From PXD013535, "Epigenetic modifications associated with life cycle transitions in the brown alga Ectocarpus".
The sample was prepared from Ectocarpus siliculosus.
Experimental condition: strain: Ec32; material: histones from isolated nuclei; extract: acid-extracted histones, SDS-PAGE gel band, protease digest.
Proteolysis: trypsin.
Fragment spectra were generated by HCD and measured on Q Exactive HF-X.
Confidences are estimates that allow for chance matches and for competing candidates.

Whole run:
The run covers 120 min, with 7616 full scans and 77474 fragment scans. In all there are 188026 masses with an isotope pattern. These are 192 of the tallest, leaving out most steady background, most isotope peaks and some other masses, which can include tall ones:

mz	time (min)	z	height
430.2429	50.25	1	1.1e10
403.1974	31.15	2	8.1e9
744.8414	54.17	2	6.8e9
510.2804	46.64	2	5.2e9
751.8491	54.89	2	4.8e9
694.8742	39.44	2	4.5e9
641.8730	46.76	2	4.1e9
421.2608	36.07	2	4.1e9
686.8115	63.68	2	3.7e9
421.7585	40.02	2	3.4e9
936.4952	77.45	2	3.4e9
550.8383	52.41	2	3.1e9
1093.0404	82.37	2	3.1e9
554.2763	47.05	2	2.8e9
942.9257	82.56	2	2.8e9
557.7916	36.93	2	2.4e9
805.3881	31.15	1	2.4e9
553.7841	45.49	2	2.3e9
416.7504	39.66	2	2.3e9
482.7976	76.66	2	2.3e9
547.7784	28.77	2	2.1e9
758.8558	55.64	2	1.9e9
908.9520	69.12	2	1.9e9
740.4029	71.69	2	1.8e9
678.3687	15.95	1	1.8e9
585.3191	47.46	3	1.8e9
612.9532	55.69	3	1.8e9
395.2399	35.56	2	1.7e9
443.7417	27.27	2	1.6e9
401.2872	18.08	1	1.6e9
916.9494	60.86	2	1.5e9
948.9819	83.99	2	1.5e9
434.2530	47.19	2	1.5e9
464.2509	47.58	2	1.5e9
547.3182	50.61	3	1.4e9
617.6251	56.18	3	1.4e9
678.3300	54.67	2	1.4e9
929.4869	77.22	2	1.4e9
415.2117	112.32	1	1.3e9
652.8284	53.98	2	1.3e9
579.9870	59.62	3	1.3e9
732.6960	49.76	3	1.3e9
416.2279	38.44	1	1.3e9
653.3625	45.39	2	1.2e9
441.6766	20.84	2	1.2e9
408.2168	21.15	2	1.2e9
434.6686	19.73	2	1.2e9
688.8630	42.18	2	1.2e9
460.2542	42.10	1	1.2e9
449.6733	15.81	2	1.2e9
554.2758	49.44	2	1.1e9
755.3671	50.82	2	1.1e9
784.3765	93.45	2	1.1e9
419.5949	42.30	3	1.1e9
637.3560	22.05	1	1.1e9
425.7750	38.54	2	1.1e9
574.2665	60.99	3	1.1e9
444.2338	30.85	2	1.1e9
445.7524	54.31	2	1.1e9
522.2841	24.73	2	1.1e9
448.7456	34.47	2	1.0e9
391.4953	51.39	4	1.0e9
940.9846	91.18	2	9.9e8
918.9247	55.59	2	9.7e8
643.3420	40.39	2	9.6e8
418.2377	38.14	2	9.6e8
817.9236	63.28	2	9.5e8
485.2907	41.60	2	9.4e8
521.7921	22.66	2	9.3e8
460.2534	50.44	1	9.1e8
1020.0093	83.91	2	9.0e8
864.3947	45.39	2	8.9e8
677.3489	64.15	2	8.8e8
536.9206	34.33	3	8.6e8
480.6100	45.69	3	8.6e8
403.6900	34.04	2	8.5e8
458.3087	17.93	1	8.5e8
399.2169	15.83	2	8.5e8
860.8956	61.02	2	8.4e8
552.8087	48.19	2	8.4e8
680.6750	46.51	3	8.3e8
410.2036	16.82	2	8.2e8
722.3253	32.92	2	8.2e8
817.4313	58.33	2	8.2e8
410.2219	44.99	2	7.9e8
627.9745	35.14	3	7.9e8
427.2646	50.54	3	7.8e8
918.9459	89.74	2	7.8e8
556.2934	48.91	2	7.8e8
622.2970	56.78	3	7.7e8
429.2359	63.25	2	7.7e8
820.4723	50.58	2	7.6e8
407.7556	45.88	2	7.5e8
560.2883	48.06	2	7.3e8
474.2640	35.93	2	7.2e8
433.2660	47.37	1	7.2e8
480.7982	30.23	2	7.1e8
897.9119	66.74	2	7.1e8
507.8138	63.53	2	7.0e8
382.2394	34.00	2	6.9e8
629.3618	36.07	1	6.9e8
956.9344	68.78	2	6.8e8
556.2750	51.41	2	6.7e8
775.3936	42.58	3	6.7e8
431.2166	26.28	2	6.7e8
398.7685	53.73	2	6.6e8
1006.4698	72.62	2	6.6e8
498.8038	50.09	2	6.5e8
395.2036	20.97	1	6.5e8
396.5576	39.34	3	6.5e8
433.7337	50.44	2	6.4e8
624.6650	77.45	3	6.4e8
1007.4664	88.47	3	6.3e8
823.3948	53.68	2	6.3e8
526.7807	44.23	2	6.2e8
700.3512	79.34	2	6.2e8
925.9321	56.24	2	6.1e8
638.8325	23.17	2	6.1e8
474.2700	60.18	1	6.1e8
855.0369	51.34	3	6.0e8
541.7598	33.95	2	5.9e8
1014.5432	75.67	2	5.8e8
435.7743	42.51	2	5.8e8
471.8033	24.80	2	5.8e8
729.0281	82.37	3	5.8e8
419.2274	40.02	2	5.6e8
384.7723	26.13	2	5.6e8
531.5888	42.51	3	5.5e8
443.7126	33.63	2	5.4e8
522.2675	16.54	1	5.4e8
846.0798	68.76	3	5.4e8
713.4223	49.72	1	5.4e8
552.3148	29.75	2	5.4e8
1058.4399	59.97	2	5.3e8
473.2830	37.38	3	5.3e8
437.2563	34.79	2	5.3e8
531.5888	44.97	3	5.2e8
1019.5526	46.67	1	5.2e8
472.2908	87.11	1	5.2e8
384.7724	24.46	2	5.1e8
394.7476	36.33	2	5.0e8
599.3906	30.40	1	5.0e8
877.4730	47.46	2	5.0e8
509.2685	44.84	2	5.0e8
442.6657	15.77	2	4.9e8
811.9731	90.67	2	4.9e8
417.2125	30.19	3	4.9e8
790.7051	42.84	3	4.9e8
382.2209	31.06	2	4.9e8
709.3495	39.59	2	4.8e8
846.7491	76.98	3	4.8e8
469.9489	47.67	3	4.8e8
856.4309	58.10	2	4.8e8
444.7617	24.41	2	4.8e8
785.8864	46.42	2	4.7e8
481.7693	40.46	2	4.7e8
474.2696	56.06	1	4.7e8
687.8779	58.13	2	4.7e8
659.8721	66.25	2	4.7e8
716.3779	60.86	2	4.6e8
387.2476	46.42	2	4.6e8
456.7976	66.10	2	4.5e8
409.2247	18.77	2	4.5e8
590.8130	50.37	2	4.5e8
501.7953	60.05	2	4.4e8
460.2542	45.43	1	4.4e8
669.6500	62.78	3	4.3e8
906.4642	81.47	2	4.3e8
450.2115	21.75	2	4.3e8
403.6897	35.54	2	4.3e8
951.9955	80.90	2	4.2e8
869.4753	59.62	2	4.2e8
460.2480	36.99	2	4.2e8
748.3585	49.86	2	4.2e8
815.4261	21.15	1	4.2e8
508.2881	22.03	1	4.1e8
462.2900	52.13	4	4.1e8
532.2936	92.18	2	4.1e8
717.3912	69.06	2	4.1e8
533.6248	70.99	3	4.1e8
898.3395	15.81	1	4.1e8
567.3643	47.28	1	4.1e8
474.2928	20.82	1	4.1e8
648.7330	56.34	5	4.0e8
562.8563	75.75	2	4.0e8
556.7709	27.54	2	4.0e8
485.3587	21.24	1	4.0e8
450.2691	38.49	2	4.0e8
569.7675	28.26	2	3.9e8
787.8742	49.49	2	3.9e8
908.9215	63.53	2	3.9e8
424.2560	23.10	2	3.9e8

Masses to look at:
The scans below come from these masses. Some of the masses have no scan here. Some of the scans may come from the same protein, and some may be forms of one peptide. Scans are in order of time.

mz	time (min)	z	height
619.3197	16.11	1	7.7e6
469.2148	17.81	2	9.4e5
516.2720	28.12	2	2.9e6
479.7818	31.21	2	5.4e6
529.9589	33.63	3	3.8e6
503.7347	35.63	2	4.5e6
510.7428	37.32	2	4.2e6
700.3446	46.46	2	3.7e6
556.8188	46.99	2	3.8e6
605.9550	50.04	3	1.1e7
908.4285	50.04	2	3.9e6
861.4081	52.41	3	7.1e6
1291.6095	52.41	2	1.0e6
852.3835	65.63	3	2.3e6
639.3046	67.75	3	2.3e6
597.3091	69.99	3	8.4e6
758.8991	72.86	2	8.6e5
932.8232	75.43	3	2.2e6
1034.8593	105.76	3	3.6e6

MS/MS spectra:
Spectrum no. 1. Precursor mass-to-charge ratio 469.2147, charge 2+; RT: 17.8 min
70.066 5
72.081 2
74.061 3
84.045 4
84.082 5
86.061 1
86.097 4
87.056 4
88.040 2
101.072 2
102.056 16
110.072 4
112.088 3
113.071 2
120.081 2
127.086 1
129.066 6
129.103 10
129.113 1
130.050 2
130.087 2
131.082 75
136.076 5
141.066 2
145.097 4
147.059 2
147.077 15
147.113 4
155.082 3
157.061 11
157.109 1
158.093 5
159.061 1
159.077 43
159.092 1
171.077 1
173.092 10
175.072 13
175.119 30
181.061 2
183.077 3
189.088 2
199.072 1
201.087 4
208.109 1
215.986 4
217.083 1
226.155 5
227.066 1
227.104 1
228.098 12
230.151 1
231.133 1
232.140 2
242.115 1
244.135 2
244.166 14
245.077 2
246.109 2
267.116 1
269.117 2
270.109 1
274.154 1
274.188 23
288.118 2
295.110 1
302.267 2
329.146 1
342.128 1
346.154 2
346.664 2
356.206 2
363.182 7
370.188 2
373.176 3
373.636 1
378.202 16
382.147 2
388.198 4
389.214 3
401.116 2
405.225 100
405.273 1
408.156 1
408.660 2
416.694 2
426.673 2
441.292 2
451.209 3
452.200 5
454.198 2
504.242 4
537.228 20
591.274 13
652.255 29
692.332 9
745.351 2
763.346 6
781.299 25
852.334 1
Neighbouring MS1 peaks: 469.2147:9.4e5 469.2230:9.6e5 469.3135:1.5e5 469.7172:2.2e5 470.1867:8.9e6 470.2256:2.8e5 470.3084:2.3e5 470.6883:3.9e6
Peptide: SSATSDDVR [0.99]
From: Plastid lipid-associated protein/fibrillin conserved domain-containing protein (Esi_0033_0059, D7FXJ9)
What each peak is:
72.081	imm(V)
74.061	imm(T)
88.040	imm(D)
112.088	imm(R-NH3)
129.113	imm(R)
147.077	a2
157.061	b2-H2O
157.109	y1-H2O
158.093	y1-NH3
175.072	b2
175.119	y1
228.098	b3-H2O
246.109	b3
274.188	y2
329.146	b4-H2O
346.664	y6++
373.176	y7-H2O++
389.214	y3
416.694	y8-H2O++
504.242	y4
591.274	y5
745.351	y7-H2O

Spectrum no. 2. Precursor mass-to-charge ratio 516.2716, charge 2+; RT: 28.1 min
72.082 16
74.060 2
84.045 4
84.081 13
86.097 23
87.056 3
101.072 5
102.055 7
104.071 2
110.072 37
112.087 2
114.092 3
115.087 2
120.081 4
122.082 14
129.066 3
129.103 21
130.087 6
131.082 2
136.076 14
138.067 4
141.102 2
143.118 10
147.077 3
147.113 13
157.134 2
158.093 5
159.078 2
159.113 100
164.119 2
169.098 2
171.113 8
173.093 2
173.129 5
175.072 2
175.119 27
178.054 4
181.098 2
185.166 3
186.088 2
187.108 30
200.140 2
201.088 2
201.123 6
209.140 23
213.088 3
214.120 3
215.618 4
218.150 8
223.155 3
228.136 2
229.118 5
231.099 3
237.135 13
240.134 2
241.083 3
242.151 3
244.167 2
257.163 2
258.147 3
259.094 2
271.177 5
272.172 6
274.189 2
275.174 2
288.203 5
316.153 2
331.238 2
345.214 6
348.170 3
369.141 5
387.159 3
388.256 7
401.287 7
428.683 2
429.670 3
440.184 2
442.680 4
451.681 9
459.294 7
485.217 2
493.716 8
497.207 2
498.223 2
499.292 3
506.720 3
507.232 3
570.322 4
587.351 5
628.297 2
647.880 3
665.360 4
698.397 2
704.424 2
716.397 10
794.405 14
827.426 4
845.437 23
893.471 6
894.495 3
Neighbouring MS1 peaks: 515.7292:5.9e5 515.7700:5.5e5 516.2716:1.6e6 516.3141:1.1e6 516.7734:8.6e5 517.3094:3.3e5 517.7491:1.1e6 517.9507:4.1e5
Peptide: SVEEQAGLAK [0.99]
From: Ubiquitin-like domain-containing protein (Esi_0129_0013, D8LE10)
What each peak is:
72.082	imm(V)
84.045	imm(E-H2O)
84.081	imm(K-NH3)
86.097	imm(L/I)
101.072	imm(Q)
102.055	imm(E)
129.103	y1-H2O
130.087	y1-NH3
147.113	y1
159.113	a2
169.098	b2-H2O
187.108	b2
200.140	y2-H2O
201.123	y2-NH3
218.150	y2
242.151	AGL internal
316.153	b3
331.238	y3
388.256	y4
459.294	y5
570.322	y6-NH3
587.351	y6
716.397	y7
827.426	y8-H2O
845.437	y8

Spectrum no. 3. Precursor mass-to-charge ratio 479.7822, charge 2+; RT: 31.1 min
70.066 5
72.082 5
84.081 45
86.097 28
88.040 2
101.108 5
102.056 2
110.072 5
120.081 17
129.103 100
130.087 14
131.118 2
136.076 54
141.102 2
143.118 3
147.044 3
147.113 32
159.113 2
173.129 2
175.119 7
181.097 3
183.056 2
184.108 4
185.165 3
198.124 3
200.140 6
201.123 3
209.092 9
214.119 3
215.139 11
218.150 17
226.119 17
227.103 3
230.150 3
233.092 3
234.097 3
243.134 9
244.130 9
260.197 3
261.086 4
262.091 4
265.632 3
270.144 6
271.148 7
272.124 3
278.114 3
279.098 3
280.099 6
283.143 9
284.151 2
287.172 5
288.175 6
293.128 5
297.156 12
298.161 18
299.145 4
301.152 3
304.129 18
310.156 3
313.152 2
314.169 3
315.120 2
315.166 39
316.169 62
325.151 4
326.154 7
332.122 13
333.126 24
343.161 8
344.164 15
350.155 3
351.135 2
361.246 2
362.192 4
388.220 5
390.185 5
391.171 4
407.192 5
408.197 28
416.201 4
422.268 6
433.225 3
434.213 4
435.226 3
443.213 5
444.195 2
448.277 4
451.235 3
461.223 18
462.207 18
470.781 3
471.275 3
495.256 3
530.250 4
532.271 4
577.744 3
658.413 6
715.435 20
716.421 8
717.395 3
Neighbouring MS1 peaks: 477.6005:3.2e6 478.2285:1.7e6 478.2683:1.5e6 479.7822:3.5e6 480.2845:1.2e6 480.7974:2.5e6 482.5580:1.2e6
Peptide: DKGPLSTLK [0.99]
From: Plastid lipid-associated protein/fibrillin conserved domain-containing protein (Esi_0033_0059, D7FXJ9)
What each peak is:
70.066	imm(P)
84.081	imm(K-NH3)
86.097	imm(L/I)
88.040	a1
101.108	imm(K)
129.103	y1-H2O
130.087	y1-NH3
147.113	y1
226.119	b2-H2O
227.103	b2-NH3
244.130	b2
260.197	y2
283.143	b3-H2O
301.152	b3
361.246	y3
422.268	y8++
448.277	y4
470.781	precursor-H2O++
471.275	precursor-NH3++
658.413	y6
715.435	y7

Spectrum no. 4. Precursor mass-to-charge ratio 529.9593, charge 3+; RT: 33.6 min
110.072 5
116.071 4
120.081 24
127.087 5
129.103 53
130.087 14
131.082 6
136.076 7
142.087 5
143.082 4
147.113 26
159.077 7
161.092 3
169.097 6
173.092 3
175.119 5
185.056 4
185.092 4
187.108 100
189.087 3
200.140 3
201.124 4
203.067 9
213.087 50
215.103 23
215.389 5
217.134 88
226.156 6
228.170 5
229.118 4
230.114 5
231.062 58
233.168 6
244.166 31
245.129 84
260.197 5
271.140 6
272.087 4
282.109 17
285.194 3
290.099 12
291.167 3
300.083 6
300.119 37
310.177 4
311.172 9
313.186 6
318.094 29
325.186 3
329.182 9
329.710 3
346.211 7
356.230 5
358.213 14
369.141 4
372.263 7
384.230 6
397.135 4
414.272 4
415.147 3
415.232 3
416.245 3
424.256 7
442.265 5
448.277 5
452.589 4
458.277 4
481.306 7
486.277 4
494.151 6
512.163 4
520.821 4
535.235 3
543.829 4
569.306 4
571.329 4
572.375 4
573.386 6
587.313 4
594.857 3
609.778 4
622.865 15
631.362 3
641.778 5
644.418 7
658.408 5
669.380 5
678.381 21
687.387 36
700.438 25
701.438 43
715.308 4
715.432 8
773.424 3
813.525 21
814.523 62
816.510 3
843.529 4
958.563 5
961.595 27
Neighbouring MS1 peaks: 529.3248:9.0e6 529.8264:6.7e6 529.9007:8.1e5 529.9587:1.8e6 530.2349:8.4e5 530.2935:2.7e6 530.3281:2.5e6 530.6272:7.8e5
Relative to scan 3, this peptide measures about 629.31 Da heavier. Recurring here: that scan's y1, y2, y4, y6 and y7.
Peptide: DVEGTKDKGPLSTLK [0.99]
From: Plastid lipid-associated protein/fibrillin conserved domain-containing protein (Esi_0033_0059, D7FXJ9)
What each peak is:
129.103	y1-H2O
130.087	y1-NH3
147.113	y1
187.108	a2
215.103	b2
260.197	y2
329.710	y6++
448.277	y4
543.829	y10++
622.865	y12++
658.408	y6
678.381	y13-H2O++
687.387	y13++
715.432	y7
843.529	y8
958.563	y9

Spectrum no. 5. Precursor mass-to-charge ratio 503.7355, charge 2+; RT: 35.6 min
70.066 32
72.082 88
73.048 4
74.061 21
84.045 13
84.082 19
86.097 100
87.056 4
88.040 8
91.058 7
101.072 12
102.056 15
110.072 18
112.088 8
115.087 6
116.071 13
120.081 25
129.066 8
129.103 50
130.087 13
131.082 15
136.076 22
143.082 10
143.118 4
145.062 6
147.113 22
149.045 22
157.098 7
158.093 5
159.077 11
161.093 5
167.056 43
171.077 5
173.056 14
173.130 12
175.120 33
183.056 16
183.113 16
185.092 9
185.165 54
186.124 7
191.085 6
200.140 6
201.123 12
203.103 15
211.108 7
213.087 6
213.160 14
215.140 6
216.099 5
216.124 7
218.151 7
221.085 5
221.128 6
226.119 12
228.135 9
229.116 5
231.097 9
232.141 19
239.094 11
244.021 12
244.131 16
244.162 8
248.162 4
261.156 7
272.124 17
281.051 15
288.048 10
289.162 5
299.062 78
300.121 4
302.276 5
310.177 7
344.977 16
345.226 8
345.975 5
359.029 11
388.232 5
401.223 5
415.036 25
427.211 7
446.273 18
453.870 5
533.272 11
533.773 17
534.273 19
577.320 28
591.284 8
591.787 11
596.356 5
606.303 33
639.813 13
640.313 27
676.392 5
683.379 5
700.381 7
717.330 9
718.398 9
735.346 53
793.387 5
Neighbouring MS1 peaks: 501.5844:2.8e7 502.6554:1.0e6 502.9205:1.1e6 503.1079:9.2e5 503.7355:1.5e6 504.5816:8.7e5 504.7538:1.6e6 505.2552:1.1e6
Peptide: DGVEC(+57.02)TLGR [0.99]
From: Plastid lipid-associated protein/fibrillin conserved domain-containing protein (Esi_0033_0059, D7FXJ9)
What each peak is:
72.082	imm(V)
74.061	imm(T)
84.045	imm(E-H2O)
86.097	imm(L/I)
88.040	a1
102.056	imm(E)
112.088	imm(R-NH3)
145.062	a2
158.093	y1-NH3
173.056	b2
175.120	y1
232.141	y2
244.131	a3
272.124	b3
345.226	y3
446.273	y4
606.303	y5
717.330	y6-H2O
735.346	y6

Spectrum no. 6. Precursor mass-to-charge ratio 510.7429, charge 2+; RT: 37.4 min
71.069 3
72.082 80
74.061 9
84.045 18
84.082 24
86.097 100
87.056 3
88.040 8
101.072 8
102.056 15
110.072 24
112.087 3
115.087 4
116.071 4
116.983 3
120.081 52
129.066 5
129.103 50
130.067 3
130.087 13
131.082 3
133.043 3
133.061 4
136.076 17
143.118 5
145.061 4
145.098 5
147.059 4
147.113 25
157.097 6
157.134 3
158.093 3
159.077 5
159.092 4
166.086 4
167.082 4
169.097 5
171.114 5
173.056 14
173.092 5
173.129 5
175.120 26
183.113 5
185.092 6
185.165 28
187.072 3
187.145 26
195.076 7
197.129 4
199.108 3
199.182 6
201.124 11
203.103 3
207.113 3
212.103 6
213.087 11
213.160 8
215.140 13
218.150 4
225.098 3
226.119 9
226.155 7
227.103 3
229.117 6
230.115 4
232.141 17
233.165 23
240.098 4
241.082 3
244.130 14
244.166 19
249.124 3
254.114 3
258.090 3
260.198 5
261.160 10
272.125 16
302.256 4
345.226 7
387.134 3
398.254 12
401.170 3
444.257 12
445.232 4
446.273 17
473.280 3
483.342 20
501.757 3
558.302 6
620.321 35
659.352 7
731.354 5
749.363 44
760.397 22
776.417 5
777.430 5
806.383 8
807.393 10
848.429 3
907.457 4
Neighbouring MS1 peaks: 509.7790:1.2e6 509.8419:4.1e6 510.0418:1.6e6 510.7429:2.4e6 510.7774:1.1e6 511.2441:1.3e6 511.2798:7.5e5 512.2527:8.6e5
Relative to scan 5, the neutral mass is about 14.01 Da heavier. Shared peaks include that scan's b2, b3, y1, y2, y3 and y4. Moved by the same mass: that scan's y5 to 620.321, y6 to 749.363.
Peptide: DGVEC(+71.04)TLGR [0.90]
From: Plastid lipid-associated protein/fibrillin conserved domain-containing protein (Esi_0033_0059, D7FXJ9)
What each peak is:
72.082	imm(V)
74.061	imm(T)
84.045	imm(E-H2O)
86.097	imm(L/I)
88.040	a1
102.056	imm(E)
112.087	imm(R-NH3)
145.061	a2
158.093	y1-NH3
173.056	b2
175.120	y1
232.141	y2
244.130	a3
254.114	b3-H2O
272.125	b3
345.226	y3
401.170	b4
446.273	y4
620.321	y5
731.354	y6-H2O
749.363	y6
848.429	y7

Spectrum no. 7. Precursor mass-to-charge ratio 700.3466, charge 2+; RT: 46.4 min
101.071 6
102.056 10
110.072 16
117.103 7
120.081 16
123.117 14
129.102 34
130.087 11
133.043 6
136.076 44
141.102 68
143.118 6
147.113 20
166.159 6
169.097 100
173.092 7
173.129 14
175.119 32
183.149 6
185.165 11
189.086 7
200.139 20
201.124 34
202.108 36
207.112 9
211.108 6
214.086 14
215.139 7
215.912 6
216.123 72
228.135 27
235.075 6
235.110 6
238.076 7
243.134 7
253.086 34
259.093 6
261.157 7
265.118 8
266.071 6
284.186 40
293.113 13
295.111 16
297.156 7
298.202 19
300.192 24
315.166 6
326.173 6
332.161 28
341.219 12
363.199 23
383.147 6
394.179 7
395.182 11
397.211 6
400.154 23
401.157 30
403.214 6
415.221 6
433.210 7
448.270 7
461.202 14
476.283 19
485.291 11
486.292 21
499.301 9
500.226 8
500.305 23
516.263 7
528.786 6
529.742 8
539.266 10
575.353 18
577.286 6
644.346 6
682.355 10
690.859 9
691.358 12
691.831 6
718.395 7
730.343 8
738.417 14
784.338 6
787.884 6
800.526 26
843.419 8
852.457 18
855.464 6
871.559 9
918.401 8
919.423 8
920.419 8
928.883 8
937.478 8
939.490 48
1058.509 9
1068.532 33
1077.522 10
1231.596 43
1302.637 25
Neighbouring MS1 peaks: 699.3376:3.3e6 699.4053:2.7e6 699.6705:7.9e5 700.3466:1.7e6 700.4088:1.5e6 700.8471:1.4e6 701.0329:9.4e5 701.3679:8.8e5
Peptide: PAYESNYVISTR [0.99]
From: Plastid lipid-associated protein/fibrillin conserved domain-containing protein (Esi_0033_0059, D7FXJ9)
What each peak is:
102.056	imm(E)
136.076	imm(Y)
141.102	a2
169.097	b2
175.119	y1
300.192	VIS internal
332.161	b3
363.199	y3
433.210	a4
461.202	b4
476.283	y4
575.353	y5
691.831	precursor-NH3++
738.417	y6
852.457	y7
939.490	y8
1068.532	y9
1231.596	y10
1302.637	y11

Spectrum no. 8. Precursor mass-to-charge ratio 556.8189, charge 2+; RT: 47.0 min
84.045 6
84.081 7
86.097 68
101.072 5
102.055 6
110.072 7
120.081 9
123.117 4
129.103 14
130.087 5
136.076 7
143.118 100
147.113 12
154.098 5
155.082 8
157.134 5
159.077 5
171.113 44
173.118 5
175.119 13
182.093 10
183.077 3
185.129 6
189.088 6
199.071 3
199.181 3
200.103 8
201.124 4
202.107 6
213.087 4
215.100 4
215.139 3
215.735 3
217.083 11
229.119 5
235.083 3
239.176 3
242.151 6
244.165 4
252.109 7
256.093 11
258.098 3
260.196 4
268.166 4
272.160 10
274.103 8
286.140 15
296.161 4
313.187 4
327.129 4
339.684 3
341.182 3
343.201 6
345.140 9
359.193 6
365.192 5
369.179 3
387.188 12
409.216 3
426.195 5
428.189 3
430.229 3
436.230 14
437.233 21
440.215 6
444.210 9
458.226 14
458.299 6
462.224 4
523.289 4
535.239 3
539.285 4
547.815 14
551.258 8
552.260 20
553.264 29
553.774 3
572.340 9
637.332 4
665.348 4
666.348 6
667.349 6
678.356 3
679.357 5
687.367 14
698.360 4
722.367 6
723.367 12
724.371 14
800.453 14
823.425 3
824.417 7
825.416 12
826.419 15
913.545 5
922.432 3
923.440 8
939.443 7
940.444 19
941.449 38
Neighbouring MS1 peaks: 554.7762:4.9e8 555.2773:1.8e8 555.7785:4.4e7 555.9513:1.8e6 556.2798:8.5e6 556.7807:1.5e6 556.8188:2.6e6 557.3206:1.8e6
Peptide: QAILDNPTLK [0.99]
From: Ubiquitin-like domain-containing protein (Esi_0129_0013, D8LE10)
What each peak is:
84.045	imm(Q-NH3)
84.081	imm(K-NH3)
86.097	imm(L/I)
101.072	a1
129.103	y1-H2O
130.087	y1-NH3
147.113	y1
182.093	b2-H2O
183.077	b2-NH3
200.103	b2
260.196	y2
296.161	b3-NH3
313.187	b3
327.129	DNP internal
440.215	LDNP internal
458.299	y4
523.289	b5-H2O
547.815	precursor-H2O++
572.340	y5
637.332	b6-H2O
687.367	y6
800.453	y7
913.545	y8

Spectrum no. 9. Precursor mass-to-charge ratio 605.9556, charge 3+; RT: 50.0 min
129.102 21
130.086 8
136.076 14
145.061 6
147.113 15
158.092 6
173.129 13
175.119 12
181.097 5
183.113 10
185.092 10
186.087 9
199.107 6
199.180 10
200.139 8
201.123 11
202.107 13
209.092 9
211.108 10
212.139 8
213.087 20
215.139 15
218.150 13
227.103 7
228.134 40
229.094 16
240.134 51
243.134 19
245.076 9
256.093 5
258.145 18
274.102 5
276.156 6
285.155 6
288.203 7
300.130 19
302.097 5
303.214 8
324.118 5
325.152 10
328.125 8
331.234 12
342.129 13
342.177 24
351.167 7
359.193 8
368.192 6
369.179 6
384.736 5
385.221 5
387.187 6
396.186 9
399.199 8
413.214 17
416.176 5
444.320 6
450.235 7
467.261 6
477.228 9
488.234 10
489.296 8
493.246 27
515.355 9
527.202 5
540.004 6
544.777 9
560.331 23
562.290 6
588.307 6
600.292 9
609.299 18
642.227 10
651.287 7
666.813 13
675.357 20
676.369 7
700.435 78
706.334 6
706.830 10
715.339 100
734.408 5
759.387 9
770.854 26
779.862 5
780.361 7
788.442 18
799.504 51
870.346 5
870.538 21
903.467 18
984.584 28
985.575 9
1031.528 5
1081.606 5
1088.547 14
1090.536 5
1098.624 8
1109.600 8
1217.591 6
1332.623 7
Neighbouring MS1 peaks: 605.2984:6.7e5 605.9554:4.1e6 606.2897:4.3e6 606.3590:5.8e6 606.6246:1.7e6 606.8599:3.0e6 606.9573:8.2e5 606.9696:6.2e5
Peptide: GSIEPDEGQDLDAWRK [0.99]
From: Plastid lipid-associated protein/fibrillin conserved domain-containing protein (Esi_0033_0059, D7FXJ9)
What each peak is:
129.102	y1-H2O
130.086	y1-NH3
145.061	b2
147.113	y1
240.134	b3-H2O
258.145	b3
302.097	DEG internal
303.214	y2
324.118	EPD-H2O internal
342.129	EPD internal
359.193	a4
369.179	b4-H2O
387.187	b4
489.296	y3
544.777	y9++
560.331	y4
600.292	y10-H2O++
609.299	y10++
666.813	y11++
675.357	y5
706.334	y12-H2O++
706.830	y12-NH3++
715.339	y12++
770.854	y13-H2O++
779.862	y13++
780.361	y13++ 13C
788.442	y6
903.467	y7
1031.528	y8
1088.547	y9
1217.591	y10
1332.623	y11
Probable second peptide in the scan: INNAVGQALLAK (2+, m/z 606.36): y2 218.150, b2 228.134, y3 331.234, b3 342.177, b4 413.214, y4 444.320, y5 515.355, y7 700.435, y8 799.504, y9 870.538, y10 984.584, y11 1098.624

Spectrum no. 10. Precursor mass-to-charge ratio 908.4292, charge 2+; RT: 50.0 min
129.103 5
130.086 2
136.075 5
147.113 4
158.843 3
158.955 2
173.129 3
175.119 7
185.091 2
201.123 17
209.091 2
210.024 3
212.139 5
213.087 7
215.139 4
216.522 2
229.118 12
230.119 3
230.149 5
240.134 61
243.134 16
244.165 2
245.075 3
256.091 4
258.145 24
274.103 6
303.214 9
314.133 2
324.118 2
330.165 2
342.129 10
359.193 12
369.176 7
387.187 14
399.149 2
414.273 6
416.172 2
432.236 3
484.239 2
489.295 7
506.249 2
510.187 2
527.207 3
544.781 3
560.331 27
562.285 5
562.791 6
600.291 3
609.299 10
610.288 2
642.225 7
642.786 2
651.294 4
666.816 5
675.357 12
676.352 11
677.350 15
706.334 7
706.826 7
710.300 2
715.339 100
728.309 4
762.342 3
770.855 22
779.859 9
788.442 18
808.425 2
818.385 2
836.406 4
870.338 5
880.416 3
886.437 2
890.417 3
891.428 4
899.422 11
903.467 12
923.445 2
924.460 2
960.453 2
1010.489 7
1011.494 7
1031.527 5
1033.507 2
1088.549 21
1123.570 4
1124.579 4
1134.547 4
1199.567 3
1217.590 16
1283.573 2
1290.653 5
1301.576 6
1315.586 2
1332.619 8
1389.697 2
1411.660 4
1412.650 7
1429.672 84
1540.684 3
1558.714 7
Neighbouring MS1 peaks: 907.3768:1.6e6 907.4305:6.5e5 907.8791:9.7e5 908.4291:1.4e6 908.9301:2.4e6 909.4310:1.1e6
Same neutral mass as scan 9, in a different charge state and at about the same time. Shared peaks include that scan's y9, y9++, y10, y10++, y11, y11++, y12++ and y13++.
Peptide: GSIEPDEGQDLDAWRK [0.99]
From: Plastid lipid-associated protein/fibrillin conserved domain-containing protein (Esi_0033_0059, D7FXJ9)
What each peak is:
129.103	y1-H2O
130.086	y1-NH3
147.113	y1
173.129	SI-CO internal
185.091	PD-CO internal
201.123	SI internal
213.087	PD internal
215.139	IE-CO internal
229.118	DL internal
230.149	a3
240.134	b3-H2O
243.134	IE internal
245.075	DE internal
258.145	b3
303.214	y2
324.118	EPD-H2O internal
330.165	SIE internal
342.129	EPD internal
359.193	a4
369.176	b4-H2O
387.187	b4
399.149	PDEG internal
484.239	b5
489.295	y3
527.207	PDEGQ internal
544.781	y9++
560.331	y4
600.291	y10-H2O++
609.299	y10++
666.816	y11++
675.357	y5
706.334	y12-H2O++
706.826	y12-NH3++
710.300	b7-H2O
715.339	y12++
728.309	b7
770.855	y13-H2O++
779.859	y13++
788.442	y6
836.406	y14++
886.437	y7-NH3
899.422	precursor-H2O++
903.467	y7
1031.527	y8
1088.549	y9
1217.590	y10
1315.586	y11-NH3
1332.619	y11
1411.660	y12-H2O
1412.650	y12-NH3
1429.672	y12
1558.714	y13

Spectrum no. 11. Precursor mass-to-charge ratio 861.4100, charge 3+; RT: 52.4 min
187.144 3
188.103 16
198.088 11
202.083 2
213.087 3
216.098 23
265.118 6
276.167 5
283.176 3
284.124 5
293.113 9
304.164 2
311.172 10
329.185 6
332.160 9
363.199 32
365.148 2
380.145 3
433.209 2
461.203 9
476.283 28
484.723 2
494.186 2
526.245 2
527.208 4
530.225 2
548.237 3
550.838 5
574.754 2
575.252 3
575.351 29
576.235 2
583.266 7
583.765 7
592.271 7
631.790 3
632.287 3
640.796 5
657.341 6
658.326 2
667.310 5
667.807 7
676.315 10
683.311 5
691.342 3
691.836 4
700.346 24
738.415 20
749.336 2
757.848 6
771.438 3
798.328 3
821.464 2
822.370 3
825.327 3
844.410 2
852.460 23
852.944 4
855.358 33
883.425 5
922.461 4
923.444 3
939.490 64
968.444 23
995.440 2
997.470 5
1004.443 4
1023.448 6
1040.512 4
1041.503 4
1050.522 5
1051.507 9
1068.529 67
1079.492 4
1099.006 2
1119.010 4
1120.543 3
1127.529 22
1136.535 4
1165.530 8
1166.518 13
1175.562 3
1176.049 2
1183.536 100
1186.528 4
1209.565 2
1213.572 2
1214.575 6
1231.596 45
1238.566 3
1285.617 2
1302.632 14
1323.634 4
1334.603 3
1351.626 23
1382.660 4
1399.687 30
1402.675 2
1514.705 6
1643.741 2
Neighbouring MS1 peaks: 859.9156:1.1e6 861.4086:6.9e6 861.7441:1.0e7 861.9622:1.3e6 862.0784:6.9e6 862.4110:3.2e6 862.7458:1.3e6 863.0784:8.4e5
Against scan 7, the neutral mass is about 1182.53 Da heavier. Shared peaks include scan 7's y4, y5, y6, y7, y8, y9, y10 and y11. Moved by the same mass: that scan's b2 to 1351.626 (b13 here), b4 to 1643.741 (b15 here).
Peptide: NTIGDRPENADPAYESNYVISTR [0.99]
From: Plastid lipid-associated protein/fibrillin conserved domain-containing protein (Esi_0033_0059, D7FXJ9)
What each peak is:
188.103	a2
198.088	b2-H2O
202.083	SN internal
213.087	DP internal
216.098	b2
265.118	YE-CO internal
276.167	y2
284.124	ADP internal
293.113	YE internal
311.172	b3-H2O
329.185	b3
332.160	PAY internal
363.199	y3
365.148	SNY internal
380.145	YES internal
433.209	b8-H2O++
461.203	PAYE internal
476.283	y4
494.186	YESN internal
526.245	b10-NH3++
527.208	PENAD internal
548.237	PAYES internal
575.351	y5
583.266	b11-H2O++
583.765	b11-H2O++ 13C
592.271	b11++
631.790	b12-H2O++
632.287	b12-NH3++
640.796	b12++
667.310	b13-H2O++
667.807	b13-NH3++
676.315	b13++
691.342	y12-H2O++
691.836	y12-NH3++
700.346	y12++
738.415	y6
749.336	b14-NH3++
757.848	b14++
822.370	b15++
852.460	y7
883.425	b8
922.461	y8-NH3
939.490	y8
995.440	b18-H2O++
997.470	b9
1004.443	b18++
1041.503	y18++
1050.522	y9-H2O
1051.507	y9-NH3
1068.529	y9
1099.006	y19++
1119.010	y20-NH3++
1127.529	y20++
1165.530	b11-H2O
1166.518	b11-NH3
1175.562	y21-NH3++
1183.536	b11
1214.575	y10-NH3
1231.596	y10
1285.617	y11-NH3
1302.632	y11
1323.634	a13
1334.603	b13-NH3
1351.626	b13
1382.660	y12-NH3
1399.687	y12
1643.741	b15

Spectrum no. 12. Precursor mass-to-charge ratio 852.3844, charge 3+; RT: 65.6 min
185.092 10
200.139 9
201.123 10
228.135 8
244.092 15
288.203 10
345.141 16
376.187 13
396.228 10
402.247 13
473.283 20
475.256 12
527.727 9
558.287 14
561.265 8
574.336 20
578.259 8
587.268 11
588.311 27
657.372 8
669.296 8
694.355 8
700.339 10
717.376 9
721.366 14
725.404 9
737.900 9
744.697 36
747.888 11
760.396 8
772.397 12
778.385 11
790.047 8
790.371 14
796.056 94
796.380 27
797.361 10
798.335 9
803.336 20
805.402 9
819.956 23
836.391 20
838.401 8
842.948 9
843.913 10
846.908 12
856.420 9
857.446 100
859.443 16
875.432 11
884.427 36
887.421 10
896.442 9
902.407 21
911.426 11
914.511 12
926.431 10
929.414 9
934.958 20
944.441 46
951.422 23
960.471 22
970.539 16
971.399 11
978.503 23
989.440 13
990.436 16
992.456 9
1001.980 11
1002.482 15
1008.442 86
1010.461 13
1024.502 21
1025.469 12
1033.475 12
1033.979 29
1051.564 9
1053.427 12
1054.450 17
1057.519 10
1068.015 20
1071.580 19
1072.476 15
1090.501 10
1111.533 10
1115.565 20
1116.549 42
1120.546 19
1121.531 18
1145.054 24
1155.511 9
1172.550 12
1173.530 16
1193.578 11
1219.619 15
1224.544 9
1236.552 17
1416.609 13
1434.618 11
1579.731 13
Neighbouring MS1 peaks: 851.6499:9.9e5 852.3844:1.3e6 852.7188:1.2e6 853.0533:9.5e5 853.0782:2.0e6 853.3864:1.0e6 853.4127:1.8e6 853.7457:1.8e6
Peptide: no reliable match

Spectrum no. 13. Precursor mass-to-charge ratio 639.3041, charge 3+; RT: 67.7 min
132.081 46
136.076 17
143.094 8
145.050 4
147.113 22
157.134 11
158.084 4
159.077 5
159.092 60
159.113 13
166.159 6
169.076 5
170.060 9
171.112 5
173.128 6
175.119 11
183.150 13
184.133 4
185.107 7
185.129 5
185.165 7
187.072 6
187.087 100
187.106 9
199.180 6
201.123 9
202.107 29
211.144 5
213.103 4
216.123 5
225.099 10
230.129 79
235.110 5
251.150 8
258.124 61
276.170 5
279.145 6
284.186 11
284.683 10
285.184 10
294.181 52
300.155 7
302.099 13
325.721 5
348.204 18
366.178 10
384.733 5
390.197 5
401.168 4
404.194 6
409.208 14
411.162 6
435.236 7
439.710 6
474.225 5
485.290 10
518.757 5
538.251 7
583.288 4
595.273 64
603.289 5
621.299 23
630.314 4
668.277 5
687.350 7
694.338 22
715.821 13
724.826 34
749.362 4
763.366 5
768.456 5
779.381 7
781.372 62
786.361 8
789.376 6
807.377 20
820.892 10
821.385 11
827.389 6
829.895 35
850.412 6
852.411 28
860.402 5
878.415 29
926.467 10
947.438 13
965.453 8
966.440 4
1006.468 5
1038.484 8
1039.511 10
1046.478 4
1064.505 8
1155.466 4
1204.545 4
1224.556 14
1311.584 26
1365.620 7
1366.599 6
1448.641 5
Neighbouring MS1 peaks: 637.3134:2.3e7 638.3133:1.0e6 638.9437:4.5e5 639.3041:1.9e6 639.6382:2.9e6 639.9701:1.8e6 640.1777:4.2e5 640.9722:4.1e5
Peptide: AWPLHSGEWASVGEDFK [0.99]
From: Plastid lipid-associated protein/fibrillin conserved domain-containing protein (Esi_0033_0059, D7FXJ9)
What each peak is:
147.113	y1
159.077	AS internal
159.092	imm(W)
159.113	SV-CO internal
183.150	PL-CO internal
187.072	GE internal
187.106	SV internal
211.144	PL internal
225.099	HS internal
230.129	a2
251.150	LH internal
258.124	b2
276.170	y2-H2O
294.181	y2
302.099	GED internal
348.204	PLH internal
401.168	VGED internal
409.208	y3
411.162	HSGE internal
435.236	PLHS internal
439.710	b8++
538.251	y4
595.273	y5
621.299	PLHSGE internal
694.338	y6
715.821	y13-H2O++
724.826	y13++
763.366	y7-H2O
781.372	y7
820.892	y15-H2O++
821.385	y15-NH3++
829.895	y15++
852.411	y8
860.402	b8-H2O
878.415	b8
1038.484	y9
1046.478	b9-H2O
1204.545	b11-H2O
1224.556	y11
1311.584	y12
1448.641	y13

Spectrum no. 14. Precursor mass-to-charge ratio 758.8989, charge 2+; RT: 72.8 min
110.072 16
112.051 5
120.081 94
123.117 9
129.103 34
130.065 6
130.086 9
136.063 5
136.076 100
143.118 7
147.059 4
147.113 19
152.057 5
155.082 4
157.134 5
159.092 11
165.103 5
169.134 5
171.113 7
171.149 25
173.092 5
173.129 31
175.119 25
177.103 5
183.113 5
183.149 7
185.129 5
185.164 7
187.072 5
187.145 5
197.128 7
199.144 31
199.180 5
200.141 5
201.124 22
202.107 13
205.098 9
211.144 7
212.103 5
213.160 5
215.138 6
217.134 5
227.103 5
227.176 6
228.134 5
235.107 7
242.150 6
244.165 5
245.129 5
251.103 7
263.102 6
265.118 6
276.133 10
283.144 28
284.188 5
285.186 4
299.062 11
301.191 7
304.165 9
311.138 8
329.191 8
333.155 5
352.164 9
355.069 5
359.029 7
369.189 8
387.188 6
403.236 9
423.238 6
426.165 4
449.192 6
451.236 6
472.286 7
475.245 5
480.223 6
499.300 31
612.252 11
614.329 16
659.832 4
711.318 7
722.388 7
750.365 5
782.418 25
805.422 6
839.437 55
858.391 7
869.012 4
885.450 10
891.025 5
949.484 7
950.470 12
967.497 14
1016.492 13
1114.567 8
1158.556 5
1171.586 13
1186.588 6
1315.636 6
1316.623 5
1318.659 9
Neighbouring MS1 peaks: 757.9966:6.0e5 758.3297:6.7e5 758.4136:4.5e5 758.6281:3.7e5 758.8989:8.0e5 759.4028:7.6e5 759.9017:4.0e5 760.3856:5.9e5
Peptide: VVFGFQGPADGLGPR [0.99]
From: Plastid lipid-associated protein/fibrillin conserved domain-containing protein (Esi_0033_0059, D7FXJ9)
What each peak is:
120.081	imm(F)
171.149	a2
175.119	y1
199.144	b2
228.134	GLG internal
304.165	VFG internal
329.191	y3
333.155	GFQ internal
352.164	FGF internal
403.236	b4
451.236	VFGF internal
475.245	y10-H2O++
480.223	FGFQ internal
499.300	y5
614.329	y6
659.832	y13++
782.418	y8
839.437	y9
949.484	y10-H2O
950.470	y10-NH3
967.497	y10
1114.567	y11
1171.586	y12
1318.659	y13

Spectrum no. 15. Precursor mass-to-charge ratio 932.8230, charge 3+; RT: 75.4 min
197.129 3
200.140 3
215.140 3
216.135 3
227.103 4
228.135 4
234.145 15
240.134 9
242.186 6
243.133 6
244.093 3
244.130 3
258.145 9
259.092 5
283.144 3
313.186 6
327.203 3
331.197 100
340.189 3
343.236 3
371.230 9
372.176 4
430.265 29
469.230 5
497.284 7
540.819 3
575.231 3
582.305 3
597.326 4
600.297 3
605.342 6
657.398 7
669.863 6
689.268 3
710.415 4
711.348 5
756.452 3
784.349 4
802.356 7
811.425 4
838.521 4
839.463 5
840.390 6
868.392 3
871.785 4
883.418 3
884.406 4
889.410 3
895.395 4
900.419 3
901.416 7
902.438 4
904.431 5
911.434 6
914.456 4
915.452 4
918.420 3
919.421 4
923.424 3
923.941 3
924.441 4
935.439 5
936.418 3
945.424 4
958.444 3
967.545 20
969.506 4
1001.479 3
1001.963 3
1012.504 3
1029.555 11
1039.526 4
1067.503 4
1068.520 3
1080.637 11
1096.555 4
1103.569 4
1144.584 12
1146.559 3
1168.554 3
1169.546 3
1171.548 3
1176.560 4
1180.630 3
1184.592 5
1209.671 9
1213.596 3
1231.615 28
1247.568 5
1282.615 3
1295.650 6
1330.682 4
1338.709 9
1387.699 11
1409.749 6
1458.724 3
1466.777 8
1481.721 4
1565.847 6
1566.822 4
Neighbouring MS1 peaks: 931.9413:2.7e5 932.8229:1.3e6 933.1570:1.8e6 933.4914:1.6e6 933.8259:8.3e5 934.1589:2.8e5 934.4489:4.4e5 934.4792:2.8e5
Peptide: GSLLKPELELEEAGVSDGDTVNIVPSK [0.99]
From: Ubiquitin-like domain-containing protein (Esi_0129_0013, D8LE10)
What each peak is:
197.129	VP internal
200.140	NI-CO internal
215.140	EL-CO internal
216.135	y2-H2O
227.103	PE internal
228.135	NI internal
234.145	y2
240.134	b3-H2O
242.186	LK internal
243.133	EL internal
244.130	GVS internal
258.145	b3
259.092	EE internal
313.186	y3-H2O
327.203	VNI internal
331.197	y3
343.236	a4
371.230	b4
372.176	ELE internal
430.265	y4
469.230	PELE internal
540.819	b10++
605.342	b11++
657.398	y6
669.863	b12++
756.452	y7
915.452	y18++
967.545	b9
1012.504	b20-NH3++
1029.555	y10
1080.637	b10
1144.584	y11
1209.671	b11
1213.596	y23++
1231.615	y12
1330.682	y13
1338.709	b12
1387.699	y14
1409.749	b13
1458.724	y15
1466.777	b14
1565.847	b15

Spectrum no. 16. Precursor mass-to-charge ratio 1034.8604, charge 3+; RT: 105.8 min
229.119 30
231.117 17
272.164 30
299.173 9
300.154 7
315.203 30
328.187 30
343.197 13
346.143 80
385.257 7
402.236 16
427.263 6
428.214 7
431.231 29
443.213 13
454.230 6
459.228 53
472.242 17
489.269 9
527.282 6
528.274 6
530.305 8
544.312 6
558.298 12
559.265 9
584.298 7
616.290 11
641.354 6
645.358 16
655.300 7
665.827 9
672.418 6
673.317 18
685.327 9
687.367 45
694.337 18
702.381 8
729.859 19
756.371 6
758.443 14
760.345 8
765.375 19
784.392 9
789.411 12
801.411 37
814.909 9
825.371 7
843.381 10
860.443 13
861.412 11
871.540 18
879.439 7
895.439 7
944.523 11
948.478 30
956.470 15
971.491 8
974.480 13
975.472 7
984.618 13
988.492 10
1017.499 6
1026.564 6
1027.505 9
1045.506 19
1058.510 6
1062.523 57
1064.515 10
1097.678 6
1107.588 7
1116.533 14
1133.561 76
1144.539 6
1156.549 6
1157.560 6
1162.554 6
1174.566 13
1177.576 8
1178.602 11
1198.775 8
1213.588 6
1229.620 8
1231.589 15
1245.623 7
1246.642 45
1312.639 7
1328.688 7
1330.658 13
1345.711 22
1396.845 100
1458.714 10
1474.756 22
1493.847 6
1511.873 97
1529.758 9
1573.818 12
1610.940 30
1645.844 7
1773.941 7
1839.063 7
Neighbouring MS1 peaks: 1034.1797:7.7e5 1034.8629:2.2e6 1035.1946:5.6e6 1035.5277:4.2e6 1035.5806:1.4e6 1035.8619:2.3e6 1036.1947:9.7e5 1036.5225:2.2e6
Peptide: SALAESGGSTLAEGVGAAVEVLANFNPTSSPAK [0.99]
From: Plastid lipid-associated protein/fibrillin conserved domain-containing protein (Esi_0033_0059, D7FXJ9)
What each peak is:
229.119	VE internal
272.164	b3
299.173	LAN internal
300.154	AVE internal
315.203	y3
328.187	VEV internal
343.197	b4
402.236	y4
454.230	b5-H2O
472.242	b5
489.269	y5
559.265	b6
616.290	b7
655.300	b8-H2O
673.317	b8
687.367	y7
760.345	b9
784.392	y8-NH3
801.411	y8
843.381	b10-H2O
948.478	y9
956.470	b11-H2O
974.480	b11
1027.505	b12-H2O
1045.506	b12
1062.523	y10
1116.533	y11-NH3
1133.561	y11
1156.549	b13-H2O
1157.560	b13-H2O 13C
1174.566	b13
1213.588	b14-H2O
1229.620	y12-NH3
1231.589	b14
1246.642	y12
1312.639	b15-H2O
1328.688	y13-NH3
1330.658	b15
1345.711	y13
1458.714	b17
1474.756	y14
1529.758	b18
1573.818	y15

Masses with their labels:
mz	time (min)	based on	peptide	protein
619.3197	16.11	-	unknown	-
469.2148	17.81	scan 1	SSATSDDVR	Plastid lipid-associated protein/fibrillin conserved domain-containing protein (D7FXJ9)
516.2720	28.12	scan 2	SVEEQAGLAK	Ubiquitin-like domain-containing protein (D8LE10)
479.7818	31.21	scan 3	DKGPLSTLK	Plastid lipid-associated protein/fibrillin conserved domain-containing protein (D7FXJ9)
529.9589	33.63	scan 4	DVEGTKDKGPLSTLK	Plastid lipid-associated protein/fibrillin conserved domain-containing protein (D7FXJ9)
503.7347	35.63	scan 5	DGVEC(+57.02)TLGR	Plastid lipid-associated protein/fibrillin conserved domain-containing protein (D7FXJ9)
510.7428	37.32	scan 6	DGVEC(+71.04)TLGR	Plastid lipid-associated protein/fibrillin conserved domain-containing protein (D7FXJ9)
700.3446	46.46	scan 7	PAYESNYVISTR	Plastid lipid-associated protein/fibrillin conserved domain-containing protein (D7FXJ9)
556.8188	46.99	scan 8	QAILDNPTLK	Ubiquitin-like domain-containing protein (D8LE10)
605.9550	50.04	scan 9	GSIEPDEGQDLDAWRK	Plastid lipid-associated protein/fibrillin conserved domain-containing protein (D7FXJ9)
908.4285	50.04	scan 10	GSIEPDEGQDLDAWRK	Plastid lipid-associated protein/fibrillin conserved domain-containing protein (D7FXJ9)
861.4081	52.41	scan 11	NTIGDRPENADPAYESNYVISTR	Plastid lipid-associated protein/fibrillin conserved domain-containing protein (D7FXJ9)
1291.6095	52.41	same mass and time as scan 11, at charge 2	NTIGDRPENADPAYESNYVISTR	Plastid lipid-associated protein/fibrillin conserved domain-containing protein (D7FXJ9)
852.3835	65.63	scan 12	unknown	-
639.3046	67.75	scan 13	AWPLHSGEWASVGEDFK	Plastid lipid-associated protein/fibrillin conserved domain-containing protein (D7FXJ9)
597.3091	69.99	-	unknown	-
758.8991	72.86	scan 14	VVFGFQGPADGLGPR	Plastid lipid-associated protein/fibrillin conserved domain-containing protein (D7FXJ9)
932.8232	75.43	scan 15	GSLLKPELELEEAGVSDGDTVNIVPSK	Ubiquitin-like domain-containing protein (D8LE10)
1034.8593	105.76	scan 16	SALAESGGSTLAEGVGAAVEVLANFNPTSSPAK	Plastid lipid-associated protein/fibrillin conserved domain-containing protein (D7FXJ9)

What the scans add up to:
- Scans 1, 3, 4, 5, 6, 7, 9, 10, 11, 13, 14 and 16: 10 peptides of Plastid lipid-associated protein/fibrillin conserved domain-containing protein (Esi_0033_0059, D7FXJ9). These scans cover residues 43-51, 62-111, 118-126, 146-168, 204-219, 225-239 and 249-263 of its 303 residues.
- Scans 2, 8 and 15: 3 peptides of Ubiquitin-like domain-containing protein (Esi_0129_0013, D8LE10). These scans cover residues 52-61, 70-96 and 182-191 of its 249 residues.